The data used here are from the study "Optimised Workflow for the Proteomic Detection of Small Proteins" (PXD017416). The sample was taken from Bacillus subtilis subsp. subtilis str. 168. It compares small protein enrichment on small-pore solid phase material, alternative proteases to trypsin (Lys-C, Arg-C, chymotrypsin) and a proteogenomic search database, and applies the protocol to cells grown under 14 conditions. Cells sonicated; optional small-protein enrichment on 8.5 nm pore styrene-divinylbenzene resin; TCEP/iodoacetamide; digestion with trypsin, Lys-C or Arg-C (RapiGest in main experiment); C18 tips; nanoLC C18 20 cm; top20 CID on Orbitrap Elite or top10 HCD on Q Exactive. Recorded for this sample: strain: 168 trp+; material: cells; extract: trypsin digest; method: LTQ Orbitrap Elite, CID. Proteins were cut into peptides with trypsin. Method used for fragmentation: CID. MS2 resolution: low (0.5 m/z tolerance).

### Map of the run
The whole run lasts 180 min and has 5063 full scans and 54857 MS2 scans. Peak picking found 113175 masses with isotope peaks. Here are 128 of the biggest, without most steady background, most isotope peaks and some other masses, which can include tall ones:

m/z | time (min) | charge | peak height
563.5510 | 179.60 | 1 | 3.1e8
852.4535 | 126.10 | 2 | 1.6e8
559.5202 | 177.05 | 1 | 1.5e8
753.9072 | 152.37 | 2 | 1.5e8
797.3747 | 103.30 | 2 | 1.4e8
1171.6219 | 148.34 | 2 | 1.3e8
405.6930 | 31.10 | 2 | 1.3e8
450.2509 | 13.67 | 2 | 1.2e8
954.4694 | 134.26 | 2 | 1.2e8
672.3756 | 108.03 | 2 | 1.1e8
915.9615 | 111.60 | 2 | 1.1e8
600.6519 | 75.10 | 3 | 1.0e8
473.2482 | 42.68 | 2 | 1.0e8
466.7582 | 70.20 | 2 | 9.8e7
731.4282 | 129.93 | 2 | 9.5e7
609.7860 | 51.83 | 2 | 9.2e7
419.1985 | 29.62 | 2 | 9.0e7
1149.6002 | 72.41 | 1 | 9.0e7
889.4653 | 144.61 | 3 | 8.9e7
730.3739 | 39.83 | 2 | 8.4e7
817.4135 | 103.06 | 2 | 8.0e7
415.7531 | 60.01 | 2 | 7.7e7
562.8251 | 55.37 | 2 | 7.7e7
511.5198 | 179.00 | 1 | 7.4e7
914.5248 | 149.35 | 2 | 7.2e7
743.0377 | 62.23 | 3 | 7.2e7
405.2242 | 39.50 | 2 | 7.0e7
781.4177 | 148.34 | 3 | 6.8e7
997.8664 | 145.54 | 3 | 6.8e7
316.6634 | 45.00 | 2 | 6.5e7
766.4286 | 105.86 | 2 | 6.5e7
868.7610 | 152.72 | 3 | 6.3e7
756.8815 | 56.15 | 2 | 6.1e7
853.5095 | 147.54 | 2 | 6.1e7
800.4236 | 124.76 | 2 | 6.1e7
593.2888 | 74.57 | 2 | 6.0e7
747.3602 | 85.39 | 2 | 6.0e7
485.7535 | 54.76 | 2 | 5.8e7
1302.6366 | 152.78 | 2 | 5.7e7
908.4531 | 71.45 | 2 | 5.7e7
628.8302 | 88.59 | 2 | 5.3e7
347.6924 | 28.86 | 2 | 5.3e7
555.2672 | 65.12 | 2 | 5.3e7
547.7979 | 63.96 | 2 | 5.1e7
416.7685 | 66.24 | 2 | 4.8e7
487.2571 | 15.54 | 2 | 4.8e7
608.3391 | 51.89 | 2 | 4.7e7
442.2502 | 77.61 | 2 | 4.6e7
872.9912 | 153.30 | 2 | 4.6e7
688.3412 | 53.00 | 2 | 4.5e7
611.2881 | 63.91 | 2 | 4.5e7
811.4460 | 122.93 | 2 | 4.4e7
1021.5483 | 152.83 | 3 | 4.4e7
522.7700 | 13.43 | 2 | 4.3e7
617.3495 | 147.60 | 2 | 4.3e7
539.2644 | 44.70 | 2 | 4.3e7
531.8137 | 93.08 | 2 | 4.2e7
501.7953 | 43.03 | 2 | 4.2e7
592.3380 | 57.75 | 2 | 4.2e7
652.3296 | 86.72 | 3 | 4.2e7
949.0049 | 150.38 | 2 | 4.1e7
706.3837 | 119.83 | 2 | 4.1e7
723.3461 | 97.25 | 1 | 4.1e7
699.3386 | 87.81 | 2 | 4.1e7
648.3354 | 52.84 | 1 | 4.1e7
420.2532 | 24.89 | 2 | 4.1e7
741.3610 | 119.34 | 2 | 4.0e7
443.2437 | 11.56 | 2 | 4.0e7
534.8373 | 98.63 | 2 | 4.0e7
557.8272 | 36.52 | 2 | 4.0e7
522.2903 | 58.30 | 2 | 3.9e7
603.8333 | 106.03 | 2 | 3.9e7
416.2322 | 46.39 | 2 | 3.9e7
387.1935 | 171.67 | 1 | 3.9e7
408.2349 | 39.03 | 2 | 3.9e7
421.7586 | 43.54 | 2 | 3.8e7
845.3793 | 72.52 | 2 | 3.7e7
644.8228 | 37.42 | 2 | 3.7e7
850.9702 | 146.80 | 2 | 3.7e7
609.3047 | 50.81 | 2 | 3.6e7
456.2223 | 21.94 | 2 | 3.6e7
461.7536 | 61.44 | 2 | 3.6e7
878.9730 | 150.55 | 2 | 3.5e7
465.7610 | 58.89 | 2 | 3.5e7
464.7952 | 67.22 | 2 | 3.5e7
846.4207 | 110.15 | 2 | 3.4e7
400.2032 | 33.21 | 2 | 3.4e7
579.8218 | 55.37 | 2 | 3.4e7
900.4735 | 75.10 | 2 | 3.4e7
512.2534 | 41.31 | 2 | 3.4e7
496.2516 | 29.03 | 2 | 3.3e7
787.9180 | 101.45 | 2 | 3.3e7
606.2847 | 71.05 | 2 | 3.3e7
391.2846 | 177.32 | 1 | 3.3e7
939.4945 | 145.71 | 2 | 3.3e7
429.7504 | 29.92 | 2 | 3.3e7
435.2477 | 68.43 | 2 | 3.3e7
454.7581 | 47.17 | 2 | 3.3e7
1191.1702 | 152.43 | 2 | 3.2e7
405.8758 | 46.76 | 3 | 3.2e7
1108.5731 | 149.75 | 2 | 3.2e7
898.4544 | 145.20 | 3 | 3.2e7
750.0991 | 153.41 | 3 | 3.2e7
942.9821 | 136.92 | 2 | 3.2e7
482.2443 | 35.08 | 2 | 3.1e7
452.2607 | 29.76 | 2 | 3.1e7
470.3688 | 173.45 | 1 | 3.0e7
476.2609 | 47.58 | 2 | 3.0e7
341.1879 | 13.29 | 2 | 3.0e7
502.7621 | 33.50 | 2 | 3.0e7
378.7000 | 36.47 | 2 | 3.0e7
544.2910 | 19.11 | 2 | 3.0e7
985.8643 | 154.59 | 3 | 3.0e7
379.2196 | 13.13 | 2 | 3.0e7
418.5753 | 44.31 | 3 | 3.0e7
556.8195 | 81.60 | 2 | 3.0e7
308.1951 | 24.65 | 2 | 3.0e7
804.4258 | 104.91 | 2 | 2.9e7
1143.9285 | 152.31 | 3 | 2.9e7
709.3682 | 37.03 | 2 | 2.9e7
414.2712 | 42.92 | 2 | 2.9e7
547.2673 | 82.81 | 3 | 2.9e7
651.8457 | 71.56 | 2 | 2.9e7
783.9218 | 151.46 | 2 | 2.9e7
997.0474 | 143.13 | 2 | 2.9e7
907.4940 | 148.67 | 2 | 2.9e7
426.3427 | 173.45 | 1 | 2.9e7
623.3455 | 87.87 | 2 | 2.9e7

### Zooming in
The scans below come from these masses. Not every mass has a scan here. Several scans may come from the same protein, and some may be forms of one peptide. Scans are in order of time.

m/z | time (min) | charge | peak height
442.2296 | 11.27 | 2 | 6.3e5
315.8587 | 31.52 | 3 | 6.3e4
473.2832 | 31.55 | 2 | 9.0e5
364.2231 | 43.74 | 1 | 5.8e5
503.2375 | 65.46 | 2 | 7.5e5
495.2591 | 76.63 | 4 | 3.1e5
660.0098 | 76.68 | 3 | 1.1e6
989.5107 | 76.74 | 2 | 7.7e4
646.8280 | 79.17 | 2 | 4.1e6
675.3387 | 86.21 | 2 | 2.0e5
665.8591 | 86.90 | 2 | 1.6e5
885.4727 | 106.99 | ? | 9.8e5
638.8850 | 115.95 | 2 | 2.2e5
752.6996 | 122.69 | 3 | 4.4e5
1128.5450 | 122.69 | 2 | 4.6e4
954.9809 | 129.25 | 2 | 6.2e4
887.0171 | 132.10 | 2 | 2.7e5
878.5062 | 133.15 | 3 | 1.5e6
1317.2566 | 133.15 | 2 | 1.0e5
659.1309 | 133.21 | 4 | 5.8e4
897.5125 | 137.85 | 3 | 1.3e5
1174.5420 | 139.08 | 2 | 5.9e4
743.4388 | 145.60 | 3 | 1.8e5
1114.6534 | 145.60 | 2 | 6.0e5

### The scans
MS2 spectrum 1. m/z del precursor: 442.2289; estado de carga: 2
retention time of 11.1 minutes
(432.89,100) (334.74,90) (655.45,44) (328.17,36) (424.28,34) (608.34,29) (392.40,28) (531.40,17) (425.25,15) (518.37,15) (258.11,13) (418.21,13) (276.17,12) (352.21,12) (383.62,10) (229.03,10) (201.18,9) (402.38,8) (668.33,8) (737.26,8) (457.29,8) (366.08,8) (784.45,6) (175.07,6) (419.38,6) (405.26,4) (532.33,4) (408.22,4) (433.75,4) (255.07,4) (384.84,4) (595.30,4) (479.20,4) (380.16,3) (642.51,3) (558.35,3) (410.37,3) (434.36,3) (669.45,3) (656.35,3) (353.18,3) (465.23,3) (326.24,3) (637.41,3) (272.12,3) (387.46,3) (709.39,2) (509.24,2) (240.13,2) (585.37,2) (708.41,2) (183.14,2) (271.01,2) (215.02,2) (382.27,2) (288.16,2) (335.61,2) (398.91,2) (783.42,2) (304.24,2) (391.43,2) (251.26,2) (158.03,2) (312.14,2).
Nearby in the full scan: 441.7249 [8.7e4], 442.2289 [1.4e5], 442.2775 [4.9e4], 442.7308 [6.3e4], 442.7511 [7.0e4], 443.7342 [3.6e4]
Proposed sequence: VEHLEEK
Match confidence: 0.90
Marked peaks: 276.17 y2 | 405.26 y3 | 518.37 y4 | 655.45 y5 | 328.17 y5^2 | 784.45 y6 | 229.03 b2 | 366.08 b3 | 479.20 b4 | 608.34 b5 | 737.26 b6 | 258.11 y2-H2O | 637.41 y5-H2O | 201.18 a2 | 432.89 p-H2O^2 | 656.35 y5+i

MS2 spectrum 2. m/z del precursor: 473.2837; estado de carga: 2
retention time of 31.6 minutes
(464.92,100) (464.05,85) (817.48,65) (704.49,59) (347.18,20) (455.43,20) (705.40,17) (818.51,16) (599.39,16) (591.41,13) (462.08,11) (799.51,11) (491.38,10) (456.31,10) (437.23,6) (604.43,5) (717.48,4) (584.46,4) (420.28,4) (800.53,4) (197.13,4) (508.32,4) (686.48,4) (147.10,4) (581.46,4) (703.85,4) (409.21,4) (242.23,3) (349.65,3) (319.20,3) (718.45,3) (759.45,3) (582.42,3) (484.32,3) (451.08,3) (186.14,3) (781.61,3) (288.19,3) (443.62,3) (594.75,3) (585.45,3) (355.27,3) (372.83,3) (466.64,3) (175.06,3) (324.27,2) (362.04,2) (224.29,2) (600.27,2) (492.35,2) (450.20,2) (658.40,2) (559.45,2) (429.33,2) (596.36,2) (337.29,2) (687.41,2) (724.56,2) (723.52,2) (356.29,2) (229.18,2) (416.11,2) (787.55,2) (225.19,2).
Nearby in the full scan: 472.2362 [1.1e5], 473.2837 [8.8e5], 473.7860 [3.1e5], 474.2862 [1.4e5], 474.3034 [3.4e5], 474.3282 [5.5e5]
Proposed sequence: KLIEDSIK
Match confidence: 0.99
Marked peaks: 147.10 y1 | 347.18 y3 | 462.08 y4 | 591.41 y5 | 704.49 y6 | 817.48 y7 | 355.27 b3 | 484.32 b4 | 599.39 b5 | 799.51 b7 | 224.29 b2-H2O | 337.29 b3-H2O | 581.46 b5-H2O | 781.61 b7-H2O | 464.05 p-H2O^2 | 600.27 b5+i | 705.40 y6+i | 818.51 y7+i

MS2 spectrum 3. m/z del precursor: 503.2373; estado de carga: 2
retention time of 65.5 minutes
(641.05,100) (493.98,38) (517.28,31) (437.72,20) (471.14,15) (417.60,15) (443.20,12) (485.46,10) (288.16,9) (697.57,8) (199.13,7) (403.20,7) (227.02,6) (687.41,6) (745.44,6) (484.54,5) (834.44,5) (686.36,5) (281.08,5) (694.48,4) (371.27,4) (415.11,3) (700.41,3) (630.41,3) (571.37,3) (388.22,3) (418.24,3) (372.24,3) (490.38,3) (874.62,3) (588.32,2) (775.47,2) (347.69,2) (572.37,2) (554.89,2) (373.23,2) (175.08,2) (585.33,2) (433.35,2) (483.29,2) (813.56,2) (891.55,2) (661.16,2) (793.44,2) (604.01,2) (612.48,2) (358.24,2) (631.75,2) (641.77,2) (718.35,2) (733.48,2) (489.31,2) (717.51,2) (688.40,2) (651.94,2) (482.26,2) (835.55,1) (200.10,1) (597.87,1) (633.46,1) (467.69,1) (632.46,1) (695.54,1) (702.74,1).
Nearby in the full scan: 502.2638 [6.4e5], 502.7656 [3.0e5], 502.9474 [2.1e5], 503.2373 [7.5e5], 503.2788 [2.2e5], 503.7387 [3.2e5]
Proposed sequence: EMDINDLR
Match confidence: 0.95
Marked peaks: 175.08 y1 | 288.16 y2 | 403.20 y3 | 517.28 y4 | 630.41 y5 | 745.44 y6 | 471.14 b4-H2O | 700.41 b6-H2O | 493.98 p-H2O^2

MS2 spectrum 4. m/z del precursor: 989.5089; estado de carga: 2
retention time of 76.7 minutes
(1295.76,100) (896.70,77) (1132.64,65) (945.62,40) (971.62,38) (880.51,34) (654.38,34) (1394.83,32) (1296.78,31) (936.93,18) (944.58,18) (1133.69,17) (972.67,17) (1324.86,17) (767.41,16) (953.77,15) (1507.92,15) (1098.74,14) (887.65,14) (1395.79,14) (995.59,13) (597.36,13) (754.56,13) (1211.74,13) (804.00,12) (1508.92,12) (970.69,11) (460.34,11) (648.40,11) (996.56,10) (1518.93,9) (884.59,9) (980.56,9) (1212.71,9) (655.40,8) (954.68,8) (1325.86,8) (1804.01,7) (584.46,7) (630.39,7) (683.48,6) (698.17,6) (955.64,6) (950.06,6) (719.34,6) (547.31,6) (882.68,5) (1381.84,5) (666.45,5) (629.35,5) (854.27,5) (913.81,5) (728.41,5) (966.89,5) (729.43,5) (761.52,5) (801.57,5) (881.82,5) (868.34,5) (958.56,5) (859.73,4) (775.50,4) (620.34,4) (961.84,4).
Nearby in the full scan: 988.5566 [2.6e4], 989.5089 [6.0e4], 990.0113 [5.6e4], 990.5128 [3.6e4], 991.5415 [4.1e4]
Proposed sequence: ADGQVLVYHDIIGHGVER
Match confidence: 0.99
Marked peaks: 460.34 y4 | 597.36 y5 | 654.38 y6 | 767.41 y7 | 880.51 y8 | 995.59 y9 | 1132.64 y10 | 1295.76 y11 | 648.40 y11^2 | 1394.83 y12 | 698.17 y12^2 | 1507.92 y13 | 754.56 y13^2 | 804.00 y14^2 | 868.34 y15^2 | 896.70 y16^2 | 584.46 b6 | 683.48 b7 | 1098.74 b10 | 1211.74 b11 | 1324.86 b12 | 1381.84 b13 | 1518.93 b14 | 1804.01 b17 | 887.65 y16-H2O^2 | 666.45 b7-NH3 | 980.56 p-H2O^2 | 655.40 y6+i | 996.56 y9+i | 1133.69 y10+i | 1212.71 b11+i | 1296.78 y11+i | 1325.86 b12+i | 1395.79 y12+i | 1508.92 y13+i

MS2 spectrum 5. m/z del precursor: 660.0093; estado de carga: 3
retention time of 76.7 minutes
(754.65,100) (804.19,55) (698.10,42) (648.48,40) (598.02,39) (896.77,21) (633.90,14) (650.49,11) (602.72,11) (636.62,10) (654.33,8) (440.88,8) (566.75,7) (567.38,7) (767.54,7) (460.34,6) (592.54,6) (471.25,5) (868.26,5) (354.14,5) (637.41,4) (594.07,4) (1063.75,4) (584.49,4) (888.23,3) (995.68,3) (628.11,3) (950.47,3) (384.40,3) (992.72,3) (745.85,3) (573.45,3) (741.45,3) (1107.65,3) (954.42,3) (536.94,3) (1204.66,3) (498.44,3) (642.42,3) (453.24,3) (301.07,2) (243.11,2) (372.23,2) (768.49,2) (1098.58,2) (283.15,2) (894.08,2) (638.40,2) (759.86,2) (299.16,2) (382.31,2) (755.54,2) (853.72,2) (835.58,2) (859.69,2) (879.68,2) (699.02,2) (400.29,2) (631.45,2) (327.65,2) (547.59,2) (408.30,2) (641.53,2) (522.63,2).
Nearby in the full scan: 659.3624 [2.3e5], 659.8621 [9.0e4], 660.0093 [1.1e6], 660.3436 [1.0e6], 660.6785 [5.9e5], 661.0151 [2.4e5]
The same neutral mass as scan 4, in a different charge state and at about the same time. Recurring here: scan 4's y7, y9, y11^2, y12^2, y13^2, y14^2, y15^2 and y16^2.
Proposed sequence: ADGQVLVYHDIIGHGVER
Match confidence: 0.99
Marked peaks: 460.34 y4 | 767.54 y7 | 440.88 y8^2 | 995.68 y9 | 498.44 y9^2 | 648.48 y11^2 | 698.10 y12^2 | 754.65 y13^2 | 804.19 y14^2 | 868.26 y15^2 | 896.77 y16^2 | 636.62 y17^3 | 372.23 b4 | 471.25 b5 | 584.49 b6 | 1098.58 b10 | 453.24 b5-H2O | 598.02 y16^3 or b11-NH3^2 | 768.49 y7+i

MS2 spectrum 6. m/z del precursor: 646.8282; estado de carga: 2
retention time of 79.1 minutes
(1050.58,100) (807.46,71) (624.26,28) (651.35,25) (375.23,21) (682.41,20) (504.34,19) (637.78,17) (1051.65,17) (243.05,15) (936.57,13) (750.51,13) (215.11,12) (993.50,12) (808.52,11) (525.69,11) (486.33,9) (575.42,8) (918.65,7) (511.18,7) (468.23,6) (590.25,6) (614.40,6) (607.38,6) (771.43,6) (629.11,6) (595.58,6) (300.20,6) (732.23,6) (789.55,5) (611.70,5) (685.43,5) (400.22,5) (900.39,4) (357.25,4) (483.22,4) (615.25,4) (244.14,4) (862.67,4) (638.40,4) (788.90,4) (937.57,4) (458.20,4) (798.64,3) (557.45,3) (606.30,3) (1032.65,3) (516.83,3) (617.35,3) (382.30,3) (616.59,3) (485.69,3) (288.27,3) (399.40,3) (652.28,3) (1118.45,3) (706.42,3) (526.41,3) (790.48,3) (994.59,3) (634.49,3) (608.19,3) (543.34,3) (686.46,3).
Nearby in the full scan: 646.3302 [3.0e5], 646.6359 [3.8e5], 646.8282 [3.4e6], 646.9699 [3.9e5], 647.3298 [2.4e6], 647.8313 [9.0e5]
Proposed sequence: LEGGEGVFESIR
Match confidence: 0.99
Marked peaks: 288.27 y2 | 375.23 y3 | 504.34 y4 | 651.35 y5 | 750.51 y6 | 807.46 y7 | 936.57 y8 | 993.50 y9 | 1050.58 y10 | 525.69 y10^2 | 243.05 b2 | 300.20 b3 | 543.34 b6 | 1032.65 y10-H2O | 468.23 b5-H2O | 624.26 b7-H2O | 771.43 b8-H2O | 900.39 b9-H2O | 215.11 a2 | 458.20 a5 | 614.40 a7 | 486.33 b5 or y4-H2O | 637.78 p-H2O^2 | 652.28 y5+i | 808.52 y7+i | 937.57 y8+i | 994.59 y9+i | 1051.65 y10+i

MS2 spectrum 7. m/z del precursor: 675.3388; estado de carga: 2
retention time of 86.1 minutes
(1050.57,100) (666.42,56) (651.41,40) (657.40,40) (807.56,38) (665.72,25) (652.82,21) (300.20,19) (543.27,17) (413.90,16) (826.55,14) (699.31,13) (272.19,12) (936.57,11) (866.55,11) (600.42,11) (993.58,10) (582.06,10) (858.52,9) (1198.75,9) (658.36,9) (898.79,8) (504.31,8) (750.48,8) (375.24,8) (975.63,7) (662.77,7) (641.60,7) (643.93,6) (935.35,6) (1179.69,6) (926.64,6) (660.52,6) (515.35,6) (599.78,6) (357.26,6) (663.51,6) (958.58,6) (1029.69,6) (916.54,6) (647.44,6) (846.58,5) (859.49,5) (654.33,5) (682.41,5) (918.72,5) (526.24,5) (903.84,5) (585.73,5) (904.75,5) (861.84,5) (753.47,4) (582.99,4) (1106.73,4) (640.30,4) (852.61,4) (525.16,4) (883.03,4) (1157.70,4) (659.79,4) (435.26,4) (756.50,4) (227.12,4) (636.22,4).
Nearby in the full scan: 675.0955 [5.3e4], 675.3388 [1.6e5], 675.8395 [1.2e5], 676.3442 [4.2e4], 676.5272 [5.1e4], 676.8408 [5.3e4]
Relative to scan 6, this peptide measures about 57.02 Da heavier. Shared peaks include that scan's y3, y4, y5, y6, y7, y8, y9 and y10. Moved by the same mass: that scan's b2 to 300.20, b6 to 600.42.
Proposed sequence: [+57.0215]-LEGGEGVFESIR
Match confidence: 0.75
Close rivals: LE[+57.0215]GGEGVFESIR 0.05
Too few site-determining ions to place the modification firmly.
Marked peaks under the best match: 375.24 y3 | 504.31 y4 | 651.41 y5 | 750.48 y6 | 807.56 y7 | 936.57 y8 | 993.58 y9 | 1050.57 y10 | 1179.69 y11 | 300.20 b2 | 543.27 b5 | 600.42 b6 | 699.31 b7 | 846.58 b8 | 1157.70 b11-H2O | 272.19 a2 | 515.35 a5 | 666.42 p-H2O^2

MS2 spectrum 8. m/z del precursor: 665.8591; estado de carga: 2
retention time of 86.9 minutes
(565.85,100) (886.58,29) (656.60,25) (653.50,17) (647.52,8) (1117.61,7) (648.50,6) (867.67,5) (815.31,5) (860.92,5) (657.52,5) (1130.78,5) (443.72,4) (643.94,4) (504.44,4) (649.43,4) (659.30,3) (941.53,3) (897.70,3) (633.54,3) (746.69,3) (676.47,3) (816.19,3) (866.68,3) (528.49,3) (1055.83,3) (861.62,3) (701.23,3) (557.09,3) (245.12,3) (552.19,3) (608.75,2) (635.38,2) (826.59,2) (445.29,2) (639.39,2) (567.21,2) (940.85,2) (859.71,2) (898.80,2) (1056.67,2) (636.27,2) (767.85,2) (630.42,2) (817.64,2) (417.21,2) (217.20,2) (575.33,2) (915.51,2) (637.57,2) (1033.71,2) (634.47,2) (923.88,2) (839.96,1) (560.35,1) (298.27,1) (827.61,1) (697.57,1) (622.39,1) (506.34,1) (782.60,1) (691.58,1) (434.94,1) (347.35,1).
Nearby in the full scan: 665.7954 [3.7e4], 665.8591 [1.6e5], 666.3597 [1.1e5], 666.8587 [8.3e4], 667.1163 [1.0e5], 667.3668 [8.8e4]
Proposed sequence: SLPFPLTNAQSR
Match confidence: 0.99
Marked peaks: 676.47 y6 | 886.58 y8 | 1130.78 y10 | 565.85 y10^2 | 445.29 b4 | 941.53 b9 | 656.60 p-H2O^2

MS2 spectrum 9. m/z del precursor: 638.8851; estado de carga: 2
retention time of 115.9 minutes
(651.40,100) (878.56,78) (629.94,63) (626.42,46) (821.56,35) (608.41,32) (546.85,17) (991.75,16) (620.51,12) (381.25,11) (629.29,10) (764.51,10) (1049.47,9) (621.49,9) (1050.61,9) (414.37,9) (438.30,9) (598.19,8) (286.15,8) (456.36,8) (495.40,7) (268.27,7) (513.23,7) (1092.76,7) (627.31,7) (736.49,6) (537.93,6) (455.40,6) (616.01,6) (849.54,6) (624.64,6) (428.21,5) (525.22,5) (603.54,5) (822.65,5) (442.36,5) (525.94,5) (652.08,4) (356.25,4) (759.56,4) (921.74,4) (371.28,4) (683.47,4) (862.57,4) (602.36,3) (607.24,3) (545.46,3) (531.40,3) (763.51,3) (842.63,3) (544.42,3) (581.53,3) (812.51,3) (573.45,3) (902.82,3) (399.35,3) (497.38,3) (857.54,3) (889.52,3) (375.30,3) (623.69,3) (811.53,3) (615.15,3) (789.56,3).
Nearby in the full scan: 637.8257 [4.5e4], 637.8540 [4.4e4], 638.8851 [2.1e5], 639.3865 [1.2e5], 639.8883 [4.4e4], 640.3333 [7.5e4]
Proposed sequence: ALTLGGIPVVSHL
Match confidence: 0.99
Marked peaks: 356.25 y3 | 455.40 y4 | 651.40 y6 | 764.51 y7 | 821.56 y8 | 878.56 y9 | 991.75 y10 | 1092.76 y11 | 546.85 y11^2 | 286.15 b3 | 399.35 b4 | 456.36 b5 | 626.42 b7 | 921.74 b10 | 268.27 b3-H2O | 381.25 b4-H2O | 438.30 b5-H2O | 495.40 b6-H2O | 608.41 b7-H2O | 371.28 a4 | 629.94 p-H2O^2 | 627.31 b7+i

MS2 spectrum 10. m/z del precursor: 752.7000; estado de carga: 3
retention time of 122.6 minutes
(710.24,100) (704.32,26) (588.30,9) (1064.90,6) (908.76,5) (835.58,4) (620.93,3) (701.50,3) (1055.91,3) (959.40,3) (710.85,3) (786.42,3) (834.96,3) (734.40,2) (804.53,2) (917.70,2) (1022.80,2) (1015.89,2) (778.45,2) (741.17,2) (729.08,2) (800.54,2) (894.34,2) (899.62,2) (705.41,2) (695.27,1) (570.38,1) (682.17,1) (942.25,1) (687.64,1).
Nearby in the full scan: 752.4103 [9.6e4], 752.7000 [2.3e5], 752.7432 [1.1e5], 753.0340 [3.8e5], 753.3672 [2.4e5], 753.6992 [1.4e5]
Proposed sequence: GAPNTFIVTDMPFMSYHLSK
Match confidence: 0.99
Marked peaks: 734.40 y6 | 620.93 y10^2 | 834.96 y14^2 | 908.76 y15^2 | 1064.90 y18^2 | 710.24 y18^3 | 588.30 b6 | 701.50 b7 | 704.32 y18-H2O^3

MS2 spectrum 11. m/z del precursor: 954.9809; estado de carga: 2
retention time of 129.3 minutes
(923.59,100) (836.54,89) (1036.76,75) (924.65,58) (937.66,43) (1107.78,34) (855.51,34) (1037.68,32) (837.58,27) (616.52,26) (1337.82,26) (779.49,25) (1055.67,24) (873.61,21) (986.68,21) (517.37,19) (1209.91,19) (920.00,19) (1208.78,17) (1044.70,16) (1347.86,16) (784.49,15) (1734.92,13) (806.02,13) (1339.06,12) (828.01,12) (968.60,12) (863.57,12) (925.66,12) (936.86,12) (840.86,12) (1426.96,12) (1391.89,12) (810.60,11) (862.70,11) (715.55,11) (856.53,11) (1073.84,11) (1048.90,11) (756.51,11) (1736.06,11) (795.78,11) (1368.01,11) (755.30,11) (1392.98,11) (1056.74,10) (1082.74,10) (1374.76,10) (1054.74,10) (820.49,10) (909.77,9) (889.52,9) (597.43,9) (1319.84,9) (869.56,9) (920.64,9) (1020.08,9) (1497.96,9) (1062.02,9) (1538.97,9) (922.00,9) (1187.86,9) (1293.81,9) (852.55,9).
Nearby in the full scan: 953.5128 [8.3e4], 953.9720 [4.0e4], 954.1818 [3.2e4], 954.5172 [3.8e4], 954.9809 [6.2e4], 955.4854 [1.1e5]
Proposed sequence: IDETIETAISGYVQDVR
Match confidence: 0.99
Marked peaks: 517.37 y4 | 616.52 y5 | 779.49 y6 | 836.54 y7 | 923.59 y8 | 1036.76 y9 | 1107.78 y10 | 1208.78 y11 | 1337.82 y12 | 873.61 b8 | 986.68 b9 | 1293.81 b12 | 1734.92 b16 | 1319.84 y12-H2O | 784.49 b7-H2O | 855.51 b8-H2O | 968.60 b9-H2O | 1055.67 b10-H2O | 1374.76 b13-H2O | 837.58 y7+i | 856.53 b8-H2O+i | 924.65 y8+i | 1037.68 y9+i | 1056.74 b10-H2O+i | 1736.06 b16+i

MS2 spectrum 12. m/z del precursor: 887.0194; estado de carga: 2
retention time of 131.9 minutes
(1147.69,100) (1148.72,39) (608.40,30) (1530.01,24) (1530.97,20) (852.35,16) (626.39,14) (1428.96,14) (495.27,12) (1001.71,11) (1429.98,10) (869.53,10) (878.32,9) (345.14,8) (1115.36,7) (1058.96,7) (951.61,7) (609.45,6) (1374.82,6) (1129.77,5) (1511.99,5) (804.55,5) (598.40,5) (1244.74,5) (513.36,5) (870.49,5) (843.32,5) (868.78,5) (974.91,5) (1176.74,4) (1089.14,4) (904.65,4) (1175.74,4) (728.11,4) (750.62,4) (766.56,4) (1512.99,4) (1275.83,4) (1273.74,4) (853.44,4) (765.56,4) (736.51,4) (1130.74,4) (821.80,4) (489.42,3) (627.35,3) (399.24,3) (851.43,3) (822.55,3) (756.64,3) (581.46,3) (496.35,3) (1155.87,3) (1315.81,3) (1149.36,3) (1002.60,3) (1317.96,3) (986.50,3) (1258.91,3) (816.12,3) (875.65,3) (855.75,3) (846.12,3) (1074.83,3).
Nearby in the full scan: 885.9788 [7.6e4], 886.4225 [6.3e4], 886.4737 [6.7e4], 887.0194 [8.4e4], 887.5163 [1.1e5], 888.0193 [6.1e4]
Relative to scan 9, this peptide measures about 496.27 Da heavier. Recurring here: that scan's b4 and b7. Shifted by that mass: that scan's y3 to 852.35 (y8 here), y4 to 951.61 (y9 here), y6 to 1147.69 (y11 here), y9 to 1374.82 (y14 here).
Proposed sequence: ALTLGGIPVVSHLGLTPQ
Match confidence: 0.99
Marked peaks: 345.14 y3 | 765.56 y7 | 852.35 y8 | 951.61 y9 | 1147.69 y11 | 1374.82 y14 | 399.24 b4 | 513.36 b6 | 626.39 b7 | 822.55 b9 | 1258.91 b13 | 1315.81 b14 | 1428.96 b15 | 1530.01 b16 | 1129.77 y11-H2O | 495.27 b6-H2O | 608.40 b7-H2O | 804.55 b9-H2O | 1511.99 b16-H2O | 598.40 a7 | 878.32 p-H2O^2 | 627.35 b7+i | 853.44 y8+i | 1148.72 y11+i | 1429.98 b15+i | 1512.99 b16-H2O+i | 1530.97 b16+i

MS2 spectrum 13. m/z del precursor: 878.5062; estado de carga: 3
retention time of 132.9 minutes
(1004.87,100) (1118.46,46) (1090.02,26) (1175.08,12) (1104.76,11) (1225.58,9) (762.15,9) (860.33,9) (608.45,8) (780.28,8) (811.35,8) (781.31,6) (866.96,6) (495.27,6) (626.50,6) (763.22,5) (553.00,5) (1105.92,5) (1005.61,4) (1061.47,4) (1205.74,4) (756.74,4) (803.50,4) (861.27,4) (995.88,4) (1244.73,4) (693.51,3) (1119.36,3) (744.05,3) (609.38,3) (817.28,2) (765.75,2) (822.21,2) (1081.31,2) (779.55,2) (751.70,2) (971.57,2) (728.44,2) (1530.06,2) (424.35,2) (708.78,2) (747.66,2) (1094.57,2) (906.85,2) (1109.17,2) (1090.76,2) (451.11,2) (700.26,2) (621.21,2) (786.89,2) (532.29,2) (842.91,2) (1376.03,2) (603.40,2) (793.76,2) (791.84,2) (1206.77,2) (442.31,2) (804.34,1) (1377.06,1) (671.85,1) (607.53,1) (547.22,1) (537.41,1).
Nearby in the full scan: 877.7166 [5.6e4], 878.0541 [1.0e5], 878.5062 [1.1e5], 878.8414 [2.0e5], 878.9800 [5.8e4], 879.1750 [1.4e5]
Against scan 12, this peptide measures about 860.47 Da heavier. Shared peaks include scan 12's b7 and b16. Shifted by that mass: that scan's y3 to 1205.74 (y12 here).
Proposed sequence: ALTLGGIPVVSHLGLTPQSVGVLGGYK
Match confidence: 0.99
Marked peaks: 424.35 y4 | 693.51 y7 | 1104.76 y11 | 553.00 y11^2 | 1205.74 y12 | 1004.87 y20^2 | 1061.47 y21^2 | 1090.02 y22^2 | 1118.46 y23^2 | 1175.08 y24^2 | 1225.58 y25^2 | 626.50 b7 | 1530.06 b16 | 765.75 b16^2 | 608.45 b7-H2O | 609.38 b7-H2O+i | 1206.77 y12+i

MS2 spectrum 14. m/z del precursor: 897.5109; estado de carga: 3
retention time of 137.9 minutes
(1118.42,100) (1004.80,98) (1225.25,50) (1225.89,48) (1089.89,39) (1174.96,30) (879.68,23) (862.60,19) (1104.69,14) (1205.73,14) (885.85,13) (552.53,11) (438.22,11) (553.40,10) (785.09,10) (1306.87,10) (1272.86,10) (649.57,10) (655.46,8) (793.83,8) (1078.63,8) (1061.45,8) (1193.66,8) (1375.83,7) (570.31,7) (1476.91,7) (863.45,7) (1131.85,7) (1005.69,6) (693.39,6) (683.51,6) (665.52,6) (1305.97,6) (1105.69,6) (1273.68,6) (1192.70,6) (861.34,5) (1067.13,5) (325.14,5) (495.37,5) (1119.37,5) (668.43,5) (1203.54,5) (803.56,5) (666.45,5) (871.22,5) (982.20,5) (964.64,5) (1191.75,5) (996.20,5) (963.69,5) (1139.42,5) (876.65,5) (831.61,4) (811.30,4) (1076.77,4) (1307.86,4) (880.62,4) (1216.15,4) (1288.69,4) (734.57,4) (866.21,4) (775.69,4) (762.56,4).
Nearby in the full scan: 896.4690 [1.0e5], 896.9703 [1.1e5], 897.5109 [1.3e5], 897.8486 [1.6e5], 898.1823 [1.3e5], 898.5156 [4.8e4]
Proposed sequence: no reliable match

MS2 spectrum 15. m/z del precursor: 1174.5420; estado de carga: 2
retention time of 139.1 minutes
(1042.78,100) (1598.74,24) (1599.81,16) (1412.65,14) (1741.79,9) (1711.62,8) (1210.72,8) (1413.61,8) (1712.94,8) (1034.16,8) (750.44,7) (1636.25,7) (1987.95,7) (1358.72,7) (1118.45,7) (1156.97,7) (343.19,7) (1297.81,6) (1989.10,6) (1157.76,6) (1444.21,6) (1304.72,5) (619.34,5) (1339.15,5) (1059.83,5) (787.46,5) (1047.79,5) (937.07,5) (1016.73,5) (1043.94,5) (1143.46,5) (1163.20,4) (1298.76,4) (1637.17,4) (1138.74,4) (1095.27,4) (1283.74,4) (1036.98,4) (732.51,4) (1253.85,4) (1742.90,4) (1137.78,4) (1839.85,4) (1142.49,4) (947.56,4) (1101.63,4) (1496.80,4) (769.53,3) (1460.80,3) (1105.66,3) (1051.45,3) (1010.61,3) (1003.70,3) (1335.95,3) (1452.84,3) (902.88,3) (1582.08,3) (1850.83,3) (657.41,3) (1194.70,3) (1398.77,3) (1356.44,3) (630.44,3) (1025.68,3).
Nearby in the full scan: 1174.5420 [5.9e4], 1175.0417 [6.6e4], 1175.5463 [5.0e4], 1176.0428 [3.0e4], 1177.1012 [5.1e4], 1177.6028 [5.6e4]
Proposed sequence: TYPFGAIWDSYC[+57.0215]EQMGVPVK
Match confidence: 0.99
Marked peaks: 343.19 y3 | 630.44 y6 | 1210.72 y10 | 1297.81 y11 | 1412.65 y12 | 1598.74 y13 | 1711.62 y14 | 1839.85 y16 | 1042.78 y18^2 | 750.44 b7 | 1051.45 b9 | 1138.74 b10 | 619.34 b6-H2O | 732.51 b7-H2O | 1283.74 b11-H2O | 1987.95 b17-H2O | 1298.76 y11+i | 1413.61 y12+i | 1599.81 y13+i | 1989.10 b17-H2O+i

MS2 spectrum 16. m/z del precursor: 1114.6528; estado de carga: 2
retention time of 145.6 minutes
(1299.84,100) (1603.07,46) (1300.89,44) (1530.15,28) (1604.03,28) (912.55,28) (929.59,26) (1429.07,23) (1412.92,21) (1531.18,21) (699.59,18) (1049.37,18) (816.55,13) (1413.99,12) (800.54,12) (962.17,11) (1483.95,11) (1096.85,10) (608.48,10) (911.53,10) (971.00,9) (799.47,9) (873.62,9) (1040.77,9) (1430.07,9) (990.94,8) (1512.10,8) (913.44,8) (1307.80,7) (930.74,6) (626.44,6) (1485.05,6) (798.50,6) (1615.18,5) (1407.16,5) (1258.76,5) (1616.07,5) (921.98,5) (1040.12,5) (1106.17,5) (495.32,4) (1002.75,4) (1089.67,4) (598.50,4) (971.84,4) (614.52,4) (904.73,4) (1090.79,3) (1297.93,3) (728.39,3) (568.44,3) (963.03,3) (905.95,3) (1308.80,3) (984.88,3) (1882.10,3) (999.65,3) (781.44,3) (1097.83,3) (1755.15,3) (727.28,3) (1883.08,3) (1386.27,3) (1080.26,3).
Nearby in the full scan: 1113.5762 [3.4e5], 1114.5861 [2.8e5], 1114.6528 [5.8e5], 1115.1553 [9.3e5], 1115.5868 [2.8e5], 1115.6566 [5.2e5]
Compared with scan 13, the neutral mass is about 405.21 Da lighter. Shared peaks include scan 13's b7 and b16. Moved by the same mass: that scan's y11 to 699.59 (y7 here), y12 to 800.54 (y8 here).
Proposed sequence: ALTLGGIPVVSHLGLTPQSVGVL
Match confidence: 0.99
Marked peaks: 699.59 y7 | 800.54 y8 | 1307.80 y13 | 1407.16 y14 | 1603.07 y16 | 626.44 b7 | 1258.76 b13 | 1429.07 b15 | 1530.15 b16 | 1049.37 b22^2 | 495.32 b6-H2O | 608.48 b7-H2O | 904.73 b10-NH3 | 1297.93 b14-H2O | 1512.10 b16-H2O | 598.50 a7 | 971.00 y10 or b20^2 | 1308.80 y13+i | 1430.07 b15+i | 1531.18 b16+i | 1604.03 y16+i

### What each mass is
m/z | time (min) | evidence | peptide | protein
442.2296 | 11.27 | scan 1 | VEHLEEK | acoA
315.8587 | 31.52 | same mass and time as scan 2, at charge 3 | KLIEDSIK | panB
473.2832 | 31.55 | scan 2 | KLIEDSIK | panB
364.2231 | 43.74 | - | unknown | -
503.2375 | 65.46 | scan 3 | EMDINDLR | bshB2
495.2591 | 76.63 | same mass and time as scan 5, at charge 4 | ADGQVLVYHDIIGHGVER | panB
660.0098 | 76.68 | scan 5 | ADGQVLVYHDIIGHGVER | panB
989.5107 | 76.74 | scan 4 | ADGQVLVYHDIIGHGVER | panB
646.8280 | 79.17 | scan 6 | LEGGEGVFESIR | panB
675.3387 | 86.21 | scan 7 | [+57.0215]-LEGGEGVFESIR (site uncertain) | panB
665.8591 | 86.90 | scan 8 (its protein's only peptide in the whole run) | SLPFPLTNAQSR | recG (rests on one peptide)
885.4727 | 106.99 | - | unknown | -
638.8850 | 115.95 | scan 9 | ALTLGGIPVVSHL | panB
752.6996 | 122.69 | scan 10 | GAPNTFIVTDMPFMSYHLSK | panB
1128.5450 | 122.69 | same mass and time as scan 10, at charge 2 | GAPNTFIVTDMPFMSYHLSK | panB
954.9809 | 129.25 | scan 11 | IDETIETAISGYVQDVR | panB
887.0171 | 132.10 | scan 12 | ALTLGGIPVVSHLGLTPQ | panB
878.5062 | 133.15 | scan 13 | ALTLGGIPVVSHLGLTPQSVGVLGGYK | panB
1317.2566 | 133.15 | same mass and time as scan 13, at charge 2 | ALTLGGIPVVSHLGLTPQSVGVLGGYK | panB
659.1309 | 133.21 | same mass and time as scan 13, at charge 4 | ALTLGGIPVVSHLGLTPQSVGVLGGYK | panB
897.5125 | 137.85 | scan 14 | unknown | -
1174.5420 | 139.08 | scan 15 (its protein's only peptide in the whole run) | TYPFGAIWDSYC[+57.0215]EQMGVPVK | rhaA (rests on one peptide)
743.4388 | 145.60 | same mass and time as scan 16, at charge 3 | ALTLGGIPVVSHLGLTPQSVGVL | panB
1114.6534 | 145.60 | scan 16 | ALTLGGIPVVSHLGLTPQSVGVL | panB

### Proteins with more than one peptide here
- Scans 2, 4, 5, 6, 7, 9, 10, 11, 12, 13 and 16: 9 peptides of 3-methyl-2-oxobutanoate hydroxymethyltransferase (panB, P52996). These scans cover residues 73-92, 113-151, 162-169, 208-225 and 236-252 of its 277 residues.